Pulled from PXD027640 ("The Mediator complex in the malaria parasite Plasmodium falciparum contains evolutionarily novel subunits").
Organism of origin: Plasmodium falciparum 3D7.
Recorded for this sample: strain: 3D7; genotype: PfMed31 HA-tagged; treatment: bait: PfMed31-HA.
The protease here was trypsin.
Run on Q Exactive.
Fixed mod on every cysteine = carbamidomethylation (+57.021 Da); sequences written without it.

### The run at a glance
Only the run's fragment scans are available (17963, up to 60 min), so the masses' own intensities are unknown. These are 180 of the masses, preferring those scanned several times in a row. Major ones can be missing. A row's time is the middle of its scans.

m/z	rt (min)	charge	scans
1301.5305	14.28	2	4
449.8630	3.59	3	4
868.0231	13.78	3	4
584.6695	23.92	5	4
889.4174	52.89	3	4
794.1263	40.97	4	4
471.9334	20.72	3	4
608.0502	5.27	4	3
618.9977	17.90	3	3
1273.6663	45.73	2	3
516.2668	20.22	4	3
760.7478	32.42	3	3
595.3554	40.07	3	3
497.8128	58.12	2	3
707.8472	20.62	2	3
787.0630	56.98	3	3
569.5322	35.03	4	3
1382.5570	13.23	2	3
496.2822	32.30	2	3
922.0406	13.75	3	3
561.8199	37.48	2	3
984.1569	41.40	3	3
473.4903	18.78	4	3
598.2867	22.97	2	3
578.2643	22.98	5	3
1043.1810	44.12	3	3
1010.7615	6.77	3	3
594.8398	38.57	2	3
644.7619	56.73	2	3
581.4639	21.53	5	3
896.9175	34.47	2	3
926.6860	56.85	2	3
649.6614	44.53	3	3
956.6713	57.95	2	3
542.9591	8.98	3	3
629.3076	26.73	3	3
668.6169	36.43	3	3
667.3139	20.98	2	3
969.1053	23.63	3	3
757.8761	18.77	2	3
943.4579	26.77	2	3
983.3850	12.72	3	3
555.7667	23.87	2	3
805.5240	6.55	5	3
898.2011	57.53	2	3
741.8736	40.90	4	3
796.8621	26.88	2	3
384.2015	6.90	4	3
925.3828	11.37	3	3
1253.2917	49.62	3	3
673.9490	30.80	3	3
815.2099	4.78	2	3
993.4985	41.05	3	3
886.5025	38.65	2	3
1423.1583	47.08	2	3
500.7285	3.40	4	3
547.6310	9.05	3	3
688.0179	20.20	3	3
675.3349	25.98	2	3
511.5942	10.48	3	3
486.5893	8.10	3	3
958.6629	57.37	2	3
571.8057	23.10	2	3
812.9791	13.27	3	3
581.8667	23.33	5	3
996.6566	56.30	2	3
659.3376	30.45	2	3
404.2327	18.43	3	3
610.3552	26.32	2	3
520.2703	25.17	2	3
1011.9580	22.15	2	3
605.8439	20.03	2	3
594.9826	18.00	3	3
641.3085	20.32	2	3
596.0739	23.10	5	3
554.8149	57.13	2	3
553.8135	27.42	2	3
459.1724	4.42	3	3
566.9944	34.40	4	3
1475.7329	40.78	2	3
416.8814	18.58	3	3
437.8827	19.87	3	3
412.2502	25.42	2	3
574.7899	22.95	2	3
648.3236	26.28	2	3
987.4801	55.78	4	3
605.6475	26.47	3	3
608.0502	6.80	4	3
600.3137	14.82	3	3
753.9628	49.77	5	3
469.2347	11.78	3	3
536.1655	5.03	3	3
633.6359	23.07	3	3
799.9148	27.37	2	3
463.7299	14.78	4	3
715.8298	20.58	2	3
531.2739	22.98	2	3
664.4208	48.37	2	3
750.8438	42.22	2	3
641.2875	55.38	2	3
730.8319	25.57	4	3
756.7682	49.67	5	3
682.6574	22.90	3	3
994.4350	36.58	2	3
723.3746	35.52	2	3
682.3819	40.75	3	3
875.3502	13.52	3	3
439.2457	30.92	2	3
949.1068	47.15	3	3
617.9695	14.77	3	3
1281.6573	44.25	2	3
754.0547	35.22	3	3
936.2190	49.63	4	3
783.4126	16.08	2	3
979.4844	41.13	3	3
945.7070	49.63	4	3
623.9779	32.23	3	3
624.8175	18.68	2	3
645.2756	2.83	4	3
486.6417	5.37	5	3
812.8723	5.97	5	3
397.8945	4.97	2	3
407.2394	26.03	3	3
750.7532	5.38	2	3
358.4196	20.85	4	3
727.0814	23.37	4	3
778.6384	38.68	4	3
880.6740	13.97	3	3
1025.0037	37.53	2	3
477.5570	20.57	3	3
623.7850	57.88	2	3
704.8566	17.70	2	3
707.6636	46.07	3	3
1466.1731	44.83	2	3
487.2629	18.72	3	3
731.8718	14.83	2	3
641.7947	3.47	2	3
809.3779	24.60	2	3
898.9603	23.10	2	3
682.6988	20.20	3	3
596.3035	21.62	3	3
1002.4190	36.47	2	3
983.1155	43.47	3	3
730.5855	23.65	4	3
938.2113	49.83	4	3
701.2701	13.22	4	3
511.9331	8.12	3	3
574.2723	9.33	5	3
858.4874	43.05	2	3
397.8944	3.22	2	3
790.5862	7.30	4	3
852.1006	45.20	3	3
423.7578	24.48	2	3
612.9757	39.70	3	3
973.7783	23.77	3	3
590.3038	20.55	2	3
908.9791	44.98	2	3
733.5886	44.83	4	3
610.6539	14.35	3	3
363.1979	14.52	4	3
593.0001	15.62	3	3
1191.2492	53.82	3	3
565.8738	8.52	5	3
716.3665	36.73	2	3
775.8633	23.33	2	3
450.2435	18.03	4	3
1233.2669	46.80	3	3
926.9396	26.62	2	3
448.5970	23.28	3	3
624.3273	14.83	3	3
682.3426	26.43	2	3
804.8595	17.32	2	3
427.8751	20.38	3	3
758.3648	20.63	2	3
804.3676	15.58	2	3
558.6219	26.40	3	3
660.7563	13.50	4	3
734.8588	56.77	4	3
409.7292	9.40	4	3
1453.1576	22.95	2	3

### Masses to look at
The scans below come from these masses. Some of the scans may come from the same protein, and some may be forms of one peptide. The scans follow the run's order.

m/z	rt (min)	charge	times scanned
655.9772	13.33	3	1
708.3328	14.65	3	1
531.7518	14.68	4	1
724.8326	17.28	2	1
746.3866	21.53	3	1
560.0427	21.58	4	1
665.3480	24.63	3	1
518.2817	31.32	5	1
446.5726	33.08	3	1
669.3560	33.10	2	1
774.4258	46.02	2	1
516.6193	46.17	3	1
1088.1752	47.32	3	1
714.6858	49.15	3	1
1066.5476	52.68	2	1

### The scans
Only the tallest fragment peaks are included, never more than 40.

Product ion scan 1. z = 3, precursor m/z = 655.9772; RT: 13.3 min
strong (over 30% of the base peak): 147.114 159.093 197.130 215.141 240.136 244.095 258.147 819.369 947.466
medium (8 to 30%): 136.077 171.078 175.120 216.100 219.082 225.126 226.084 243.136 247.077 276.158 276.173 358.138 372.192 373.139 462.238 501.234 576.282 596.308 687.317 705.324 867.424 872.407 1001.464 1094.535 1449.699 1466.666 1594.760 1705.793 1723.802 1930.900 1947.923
Candidate sequences:
- ELEKNEEFKNENWEK: secure
From: KRR1 small subunit processome component (PF3D7_0208200, O96169)
Peak labels:
y1: 147.114
Imm-W: 159.093
a2: 215.141
NE-CO internal: 216.100
b2-H2O: 225.126
NE-H2O internal: 226.084
b2: 243.136
NE internal: 244.095
y2-H2O: 258.147
y2: 276.158
FK internal: 276.173
NEN internal: 358.138
EKN internal: 372.192
NEE internal: 373.139
y3: 462.238
b8-H2O++: 501.234
y4: 576.282
b5-H2O: 596.308
y5-H2O: 687.317
y5: 705.324
y6: 819.369
b7: 872.407
y7: 947.466
b8-H2O: 1001.464
y8: 1094.535
y11: 1466.666
y12: 1594.760
y13-H2O: 1705.793
y13: 1723.802

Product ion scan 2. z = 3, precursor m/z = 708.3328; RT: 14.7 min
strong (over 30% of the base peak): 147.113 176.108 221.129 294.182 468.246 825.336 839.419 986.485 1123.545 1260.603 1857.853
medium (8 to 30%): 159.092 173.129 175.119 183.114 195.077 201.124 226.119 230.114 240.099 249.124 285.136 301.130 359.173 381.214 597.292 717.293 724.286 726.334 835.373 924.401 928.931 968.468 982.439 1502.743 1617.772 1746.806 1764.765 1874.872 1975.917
Candidate sequences:
- FTQEDNKHHFLEESSFK: secure
From: KRR1 small subunit processome component (PF3D7_0208200, O96169)
Peak labels:
y1: 147.113
a2: 221.129
TQ internal: 230.114
b2: 249.124
HF internal: 285.136
y2: 294.182
b3-H2O: 359.173
y3: 381.214
y4: 468.246
y5: 597.292
y6: 726.334
y7: 839.419
y15-H2O++: 928.931
y8-H2O: 968.468
b8-H2O: 982.439
y8: 986.485
y9: 1123.545
y10: 1260.603
y12: 1502.743
y13: 1617.772
y14: 1746.806
y15-NH3: 1857.853
y15: 1874.872
y16: 1975.917

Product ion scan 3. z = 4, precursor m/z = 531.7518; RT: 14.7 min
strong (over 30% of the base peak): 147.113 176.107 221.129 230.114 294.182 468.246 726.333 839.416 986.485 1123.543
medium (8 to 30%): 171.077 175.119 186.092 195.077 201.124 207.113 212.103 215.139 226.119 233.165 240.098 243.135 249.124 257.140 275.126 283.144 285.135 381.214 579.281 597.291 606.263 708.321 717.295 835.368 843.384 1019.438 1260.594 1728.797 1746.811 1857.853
Candidate sequences:
- FTQEDNKHHFLEESSFK isolated at M+1: secure
From: KRR1 small subunit processome component (PF3D7_0208200, O96169)
Peak labels:
y1: 147.113
TQ-H2O internal: 212.103
LE-CO internal: 215.139
a2: 221.129
TQ internal: 230.114
LE internal: 243.135
b2: 249.124
HF-CO internal: 257.140
HH internal: 275.126
HF internal: 285.135
y2: 294.182
y3: 381.214
y4: 468.246
y5-H2O: 579.281
y5: 597.291
y6-H2O: 708.321
y6: 726.333
y7: 839.416
y8: 986.485
y9: 1123.543
y10: 1260.594
y14-H2O: 1728.797
y14: 1746.811
y15-NH3: 1857.853

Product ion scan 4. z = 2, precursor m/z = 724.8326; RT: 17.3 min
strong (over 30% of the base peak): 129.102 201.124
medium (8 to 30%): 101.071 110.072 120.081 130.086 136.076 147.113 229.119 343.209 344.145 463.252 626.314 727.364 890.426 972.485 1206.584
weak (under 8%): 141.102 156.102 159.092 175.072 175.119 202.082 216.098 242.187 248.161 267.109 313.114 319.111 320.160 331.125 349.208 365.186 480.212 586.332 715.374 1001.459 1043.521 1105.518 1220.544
Candidate sequences:
- DIDSQYTYNTTK: secure
From: Mediator of RNA polymerase II transcription subunit 17, putative (PF3D7_0520200, Q8I3Q8)
Peak labels:
Imm-Q: 101.071
y1-H2O: 129.102
y1-NH3: 130.086
Imm-Y: 136.076
y1: 147.113
a2: 201.124
SQ internal: 216.098
b2: 229.119
y2: 248.161
DSQ-H2O internal: 313.114
DSQ internal: 331.125
b3: 344.145
y3: 349.208
y4: 463.252
y5: 626.314
y6: 727.364
y7: 890.426
y8-NH3: 1001.459
y9: 1105.518
y10: 1220.544
Further peaks fit a co-eluting peptide: IKYAHEIIDSMK, charge 2, m/z 724.38; its peaks: b2 242.187, y3 365.186, y4 480.212, y8 972.485, y9 1043.521, y10 1206.584

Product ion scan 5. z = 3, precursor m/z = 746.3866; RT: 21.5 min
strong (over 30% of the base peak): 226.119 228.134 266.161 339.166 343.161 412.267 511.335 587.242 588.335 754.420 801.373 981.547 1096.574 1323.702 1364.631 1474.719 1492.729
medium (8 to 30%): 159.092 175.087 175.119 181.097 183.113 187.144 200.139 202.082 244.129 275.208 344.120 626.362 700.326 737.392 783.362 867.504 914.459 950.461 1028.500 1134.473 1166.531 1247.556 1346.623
Candidate sequences:
- DKNNDITINLDNIQDVHKK: secure
From: Mediator of RNA polymerase II transcription subunit 17, putative (PF3D7_0520200, Q8I3Q8)
Peak labels:
IN-CO internal: 200.139
b2-H2O: 226.119
IN internal: 228.134
b2: 244.129
HK internal: 266.161
y2: 275.208
NDI internal: 343.161
NND internal: 344.120
y3: 412.267
y4: 511.335
b5: 587.242
y5: 626.362
b6: 700.326
y6-NH3: 737.392
y6: 754.420
b7-H2O: 783.362
b7: 801.373
y7: 867.504
b8: 914.459
y8: 981.547
b9: 1028.500
y9: 1096.574
y11: 1323.702

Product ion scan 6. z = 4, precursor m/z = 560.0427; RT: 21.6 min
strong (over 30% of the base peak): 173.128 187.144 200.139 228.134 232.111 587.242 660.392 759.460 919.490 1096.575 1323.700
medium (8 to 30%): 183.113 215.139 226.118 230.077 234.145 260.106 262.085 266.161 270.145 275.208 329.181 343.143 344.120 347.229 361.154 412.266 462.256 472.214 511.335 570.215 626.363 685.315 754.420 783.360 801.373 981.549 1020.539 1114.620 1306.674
The same neutral mass as scan 5, at another charge and at about the same time. Shared peaks include that scan's y2, y3, y4, y5, y6, y8, y9 and y11.
Candidate sequences:
- DKNNDITINLDNIQDVHKK: secure
From: Mediator of RNA polymerase II transcription subunit 17, putative (PF3D7_0520200, Q8I3Q8)
Peak labels:
b2-H2O: 226.118
y2: 275.208
TIN internal: 329.181
NND internal: 344.120
y3: 412.266
b4: 472.214
y4: 511.335
b5-NH3: 570.215
b5: 587.242
y5: 626.363
y6: 754.420
b7-H2O: 783.360
b7: 801.373
y8: 981.549
y9: 1096.575
y11-NH3: 1306.674
y11: 1323.700
Further peaks fit a co-eluting peptide: VTCVVVDISK, charge 2, m/z 560.31; its peaks: y2 234.145, y3 347.229, b3 361.154, y4 462.256, y6 660.392, y7 759.460, y8 919.490, y9 1020.539

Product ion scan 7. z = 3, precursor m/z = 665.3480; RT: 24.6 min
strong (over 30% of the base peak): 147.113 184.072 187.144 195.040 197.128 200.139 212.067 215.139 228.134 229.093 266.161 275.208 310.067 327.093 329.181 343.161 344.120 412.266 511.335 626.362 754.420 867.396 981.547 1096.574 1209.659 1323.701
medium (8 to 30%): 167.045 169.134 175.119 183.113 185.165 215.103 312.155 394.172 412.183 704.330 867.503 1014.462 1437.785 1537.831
Against scan 5, this peptide measures about 243.12 Da lighter. The peaks in common include that scan's y3, y4, y5, y6, y7, y8, y9 and y11. Shifted by that mass: that scan's b5 to 344.120 (b3 here).
Candidate sequences:
- NNDITINLDNIQDVHKK: secure
From: Mediator of RNA polymerase II transcription subunit 17, putative (PF3D7_0520200, Q8I3Q8)
Peak labels:
y1: 147.113
IT-CO internal: 187.144
IT-H2O internal: 197.128
IN-CO internal: 200.139
b2-NH3: 212.067
DV internal: 215.103
IT internal: 215.139
IN internal: 228.134
b2: 229.093
HK internal: 266.161
y2: 275.208
b3-NH3: 327.093
TIN internal: 329.181
NDI internal: 343.161
b3: 344.120
y3: 412.266
y4: 511.335
y5: 626.362
y6: 754.420
y7: 867.503
y8: 981.547
y9: 1096.574
y10: 1209.659
y11: 1323.701
y13: 1537.831

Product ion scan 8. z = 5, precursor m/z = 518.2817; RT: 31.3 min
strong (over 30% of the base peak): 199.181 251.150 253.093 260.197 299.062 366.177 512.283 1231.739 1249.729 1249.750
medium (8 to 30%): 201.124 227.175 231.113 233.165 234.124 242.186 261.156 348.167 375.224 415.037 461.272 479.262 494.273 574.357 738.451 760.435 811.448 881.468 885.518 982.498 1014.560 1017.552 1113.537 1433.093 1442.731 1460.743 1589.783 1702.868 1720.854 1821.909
Candidate sequences:
- IKIHCTQINHQSIEFLIHDIK: probable
From: Mediator of RNA polymerase II transcription subunit 17, putative (PF3D7_0520200, Q8I3Q8)
Peak labels:
b2: 242.186
y2: 260.197
IHD internal: 366.177
y3: 375.224
LIHD internal: 479.262
y4-H2O: 494.273
y4: 512.283
y6: 738.451
b7: 881.468
y7: 885.518
y8: 1014.560
b12-H2O: 1442.731
b12: 1460.743
b14: 1702.868

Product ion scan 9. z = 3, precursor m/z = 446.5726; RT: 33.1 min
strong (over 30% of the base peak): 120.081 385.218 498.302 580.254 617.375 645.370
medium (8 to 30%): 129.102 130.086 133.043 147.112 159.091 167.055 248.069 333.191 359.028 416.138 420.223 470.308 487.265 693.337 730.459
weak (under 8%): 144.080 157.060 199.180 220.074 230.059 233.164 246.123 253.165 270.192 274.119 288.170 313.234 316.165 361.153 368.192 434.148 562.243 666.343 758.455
Candidate sequences:
- IRDLFICSWK: secure
From: Mediator of RNA polymerase II transcription subunit 17, putative (PF3D7_0520200, Q8I3Q8)
Peak labels:
Imm-F: 120.081
y1-H2O: 129.102
y1-NH3: 130.086
Imm-C(cam): 133.043
y1: 147.112
Imm-W: 159.091
CS-CO internal: 220.074
CS-H2O internal: 230.059
CS internal: 248.069
b2-NH3: 253.165
b2: 270.192
IC internal: 274.119
y2-NH3: 316.165
y2: 333.191
ICS internal: 361.153
b3-NH3: 368.192
b3: 385.218
CSW-H2O internal: 416.138
y3: 420.223
CSW internal: 434.148
a4: 470.308
b4: 498.302
y4-H2O: 562.243
y4: 580.254
a5: 617.375
b5: 645.370
y5: 693.337
a6: 730.459
b6: 758.455

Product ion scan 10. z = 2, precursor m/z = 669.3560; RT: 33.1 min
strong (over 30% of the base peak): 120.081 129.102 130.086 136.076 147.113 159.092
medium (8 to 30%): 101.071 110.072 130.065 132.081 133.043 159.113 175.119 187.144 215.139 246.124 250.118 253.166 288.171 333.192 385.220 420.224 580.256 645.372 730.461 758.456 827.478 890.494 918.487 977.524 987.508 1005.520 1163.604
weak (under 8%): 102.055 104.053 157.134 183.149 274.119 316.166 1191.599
The same neutral mass as scan 9, at another charge and at about the same time. Shared peaks include scan 9's b3, b5, b6, y1, y2, y3 and y4.
Candidate sequences:
- IRDLFICSWK: secure
From: Mediator of RNA polymerase II transcription subunit 17, putative (PF3D7_0520200, Q8I3Q8)
Peak labels:
Imm-F: 120.081
y1-H2O: 129.102
y1-NH3: 130.086
Imm-C(cam): 133.043
y1: 147.113
Imm-W: 159.092
SW-CO internal: 246.124
b2-NH3: 253.166
SW internal: 274.119
y2-NH3: 316.166
y2: 333.192
b3: 385.220
y3: 420.224
y4: 580.256
b5: 645.372
a6: 730.461
b6: 758.456
a7: 890.494
b7: 918.487
a8: 977.524
b8-H2O: 987.508
b8: 1005.520
a9: 1163.604
b9: 1191.599

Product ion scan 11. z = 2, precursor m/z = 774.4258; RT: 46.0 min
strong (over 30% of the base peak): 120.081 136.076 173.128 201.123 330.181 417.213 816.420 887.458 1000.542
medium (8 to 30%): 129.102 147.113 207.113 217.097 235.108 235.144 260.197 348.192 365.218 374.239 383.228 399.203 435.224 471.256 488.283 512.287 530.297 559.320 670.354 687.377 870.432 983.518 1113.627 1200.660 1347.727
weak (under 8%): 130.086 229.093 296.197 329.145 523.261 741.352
Candidate sequences:
- SIFSILAEQANNLK: secure
From: Mediator of RNA polymerase II transcription subunit 17, putative (PF3D7_0520200, Q8I3Q8)
Peak labels:
Imm-F: 120.081
y1-H2O: 129.102
y1-NH3: 130.086
y1: 147.113
a2: 173.128
b2: 201.123
FS-CO internal: 207.113
FS-H2O internal: 217.097
NN internal: 229.093
FS internal: 235.108
y2: 260.197
AEQ internal: 329.145
b3-H2O: 330.181
b3: 348.192
y3: 374.239
b4-H2O: 417.213
b4: 435.224
y4-NH3: 471.256
y4: 488.283
b5-H2O: 530.297
y5: 559.320
y6-NH3: 670.354
y6: 687.377
y7: 816.420
y8-NH3: 870.432
y8: 887.458
y9-NH3: 983.518
y9: 1000.542
y10: 1113.627
y11: 1200.660
y12: 1347.727

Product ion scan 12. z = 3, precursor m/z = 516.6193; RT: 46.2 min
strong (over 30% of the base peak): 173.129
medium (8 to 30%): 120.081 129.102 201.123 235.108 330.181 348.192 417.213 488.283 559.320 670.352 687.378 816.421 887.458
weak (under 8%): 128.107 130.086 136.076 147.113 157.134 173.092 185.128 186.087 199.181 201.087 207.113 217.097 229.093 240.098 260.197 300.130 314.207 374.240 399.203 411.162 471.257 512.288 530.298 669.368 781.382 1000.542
Same neutral mass as scan 11, at another charge and at about the same time. Recurring here: scan 11's y2, y3, y4, y5, y6, y7, y8 and y9.
Candidate sequences:
- SIFSILAEQANNLK: secure
From: Mediator of RNA polymerase II transcription subunit 17, putative (PF3D7_0520200, Q8I3Q8)
Peak labels:
Imm-F: 120.081
y1-H2O: 129.102
y1-NH3: 130.086
y1: 147.113
LA-CO internal: 157.134
AE-CO internal: 173.092
a2: 173.129
LA internal: 185.128
AN internal: 186.087
AE internal: 201.087
b2: 201.123
FS-CO internal: 207.113
FS-H2O internal: 217.097
NN internal: 229.093
FS internal: 235.108
y2: 260.197
ANN internal: 300.130
SIL internal: 314.207
b3-H2O: 330.181
b3: 348.192
y3: 374.240
b4-H2O: 417.213
y4-NH3: 471.257
y4: 488.283
b5-H2O: 530.298
y5: 559.320
y6-NH3: 670.352
y6: 687.378
y7: 816.421
y8: 887.458
y9: 1000.542

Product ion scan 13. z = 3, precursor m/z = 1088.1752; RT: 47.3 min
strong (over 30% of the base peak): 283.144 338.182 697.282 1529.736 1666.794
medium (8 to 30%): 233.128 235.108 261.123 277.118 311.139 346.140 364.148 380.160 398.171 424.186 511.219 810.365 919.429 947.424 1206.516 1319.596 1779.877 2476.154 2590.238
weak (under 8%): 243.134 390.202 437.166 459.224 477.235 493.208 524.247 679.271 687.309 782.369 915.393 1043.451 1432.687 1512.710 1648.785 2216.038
Candidate sequences:
- YFSFELPYYSADIHPLIYQNNFSDYR: secure
From: Mediator of RNA polymerase II transcription subunit 17, putative (PF3D7_0520200, Q8I3Q8)
Peak labels:
PY-CO internal: 233.128
FS internal: 235.108
EL internal: 243.134
PY internal: 261.123
FE internal: 277.118
a2: 283.144
b2: 311.139
y2: 338.182
SFE-H2O internal: 346.140
SFE internal: 364.148
b3-H2O: 380.160
FEL internal: 390.202
b3: 398.171
PYY internal: 424.186
YSAD internal: 437.166
SFEL internal: 477.235
FSFE internal: 511.219
y5: 687.309
PYYSAD internal: 697.282
y7: 915.393
y8: 1043.451
y9: 1206.516
y10: 1319.596
y11: 1432.687
y12-NH3: 1512.710
y12: 1529.736
y13-H2O: 1648.785
y13: 1666.794
y14: 1779.877
y18: 2216.038
y20: 2476.154

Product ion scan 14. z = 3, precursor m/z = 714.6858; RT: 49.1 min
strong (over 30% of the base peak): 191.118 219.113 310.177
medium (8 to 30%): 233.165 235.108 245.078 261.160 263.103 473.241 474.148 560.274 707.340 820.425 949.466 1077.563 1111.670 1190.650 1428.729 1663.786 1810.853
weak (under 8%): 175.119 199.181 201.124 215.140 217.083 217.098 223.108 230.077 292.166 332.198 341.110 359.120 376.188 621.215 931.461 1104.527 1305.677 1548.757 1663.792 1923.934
Candidate sequences:
- AFLFDENDLKELFSYYK: secure
From: RNA-binding protein, putative (PF3D7_0302800, O77316)
Peak labels:
a2: 191.118
DE-CO internal: 217.083
FS-H2O internal: 217.098
b2: 219.113
ND internal: 230.077
FL-CO internal: 233.165
FS internal: 235.108
DE internal: 245.078
FL internal: 261.160
FD internal: 263.103
y2-H2O: 292.166
y2: 310.177
b3: 332.198
DEN-H2O internal: 341.110
DEN internal: 359.120
LFD internal: 376.188
y3: 473.241
DEND internal: 474.148
y4: 560.274
y5: 707.340
y6: 820.425
y7-H2O: 931.461
y7: 949.466
y8: 1077.563
y9: 1190.650
y10: 1305.677
y12: 1548.757
y13: 1663.786
y14: 1810.853
y15: 1923.934

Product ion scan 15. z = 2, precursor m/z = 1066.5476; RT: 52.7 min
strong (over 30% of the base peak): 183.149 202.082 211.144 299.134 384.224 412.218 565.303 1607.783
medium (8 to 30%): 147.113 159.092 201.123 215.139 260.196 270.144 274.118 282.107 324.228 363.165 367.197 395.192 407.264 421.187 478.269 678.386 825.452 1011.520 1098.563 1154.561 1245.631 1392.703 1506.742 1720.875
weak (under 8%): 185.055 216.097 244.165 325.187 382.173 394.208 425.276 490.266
Candidate sequences:
- SNPLITNFFSWFLSSMIK: secure
From: Mediator of RNA polymerase II transcription subunit 17, putative (PF3D7_0520200, Q8I3Q8)
Peak labels:
y1: 147.113
Imm-W: 159.092
PL-CO internal: 183.149
b2-NH3: 185.055
LS internal: 201.123
b2: 202.082
PL internal: 211.144
IT internal: 215.139
TN internal: 216.097
y2: 260.196
SW internal: 274.118
b3-NH3: 282.107
b3: 299.134
PLI internal: 324.228
NPL internal: 325.187
TNF internal: 363.165
FFS internal: 382.173
a4: 384.224
b4-H2O: 394.208
b4-NH3: 395.192
b4: 412.218
FSW internal: 421.187
PLIT internal: 425.276
y4: 478.269
y5: 565.303
y6: 678.386
y7: 825.452
y9: 1098.563
y10: 1245.631
y11: 1392.703
y12: 1506.742
y13: 1607.783
y14: 1720.875

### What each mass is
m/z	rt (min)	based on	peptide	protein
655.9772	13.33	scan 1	ELEKNEEFKNENWEK	KRR1 small subunit processome component (O96169)
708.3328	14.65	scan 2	FTQEDNKHHFLEESSFK	KRR1 small subunit processome component (O96169)
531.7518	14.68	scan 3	FTQEDNKHHFLEESSFK isolated at M+1	KRR1 small subunit processome component (O96169)
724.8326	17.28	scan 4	DIDSQYTYNTTK	Mediator of RNA polymerase II transcription subunit 17, putative (Q8I3Q8)
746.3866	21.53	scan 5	DKNNDITINLDNIQDVHKK	Mediator of RNA polymerase II transcription subunit 17, putative (Q8I3Q8)
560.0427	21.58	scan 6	DKNNDITINLDNIQDVHKK	Mediator of RNA polymerase II transcription subunit 17, putative (Q8I3Q8)
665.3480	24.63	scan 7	NNDITINLDNIQDVHKK	Mediator of RNA polymerase II transcription subunit 17, putative (Q8I3Q8)
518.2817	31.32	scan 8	IKIHCTQINHQSIEFLIHDIK	Mediator of RNA polymerase II transcription subunit 17, putative (Q8I3Q8)
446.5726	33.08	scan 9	IRDLFICSWK	Mediator of RNA polymerase II transcription subunit 17, putative (Q8I3Q8)
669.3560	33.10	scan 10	IRDLFICSWK	Mediator of RNA polymerase II transcription subunit 17, putative (Q8I3Q8)
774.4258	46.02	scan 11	SIFSILAEQANNLK	Mediator of RNA polymerase II transcription subunit 17, putative (Q8I3Q8)
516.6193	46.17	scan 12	SIFSILAEQANNLK	Mediator of RNA polymerase II transcription subunit 17, putative (Q8I3Q8)
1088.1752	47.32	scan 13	YFSFELPYYSADIHPLIYQNNFSDYR	Mediator of RNA polymerase II transcription subunit 17, putative (Q8I3Q8)
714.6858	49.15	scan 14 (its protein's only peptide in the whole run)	AFLFDENDLKELFSYYK	RNA-binding protein, putative (O77316) (rests on one peptide)
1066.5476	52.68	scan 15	SNPLITNFFSWFLSSMIK	Mediator of RNA polymerase II transcription subunit 17, putative (Q8I3Q8)

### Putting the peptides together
- Scans 1, 2 and 3: 2 peptides of KRR1 small subunit processome component (PF3D7_0208200, O96169). These scans cover residues 34-50 and 216-230 of its 300 residues.
- Scans 4, 5, 6, 7, 8, 9, 10, 11, 12, 13 and 15: 8 peptides of Mediator of RNA polymerase II transcription subunit 17, putative (PF3D7_0520200, Q8I3Q8). These scans cover residues 460-513, 560-571 and 633-686 of its 697 residues.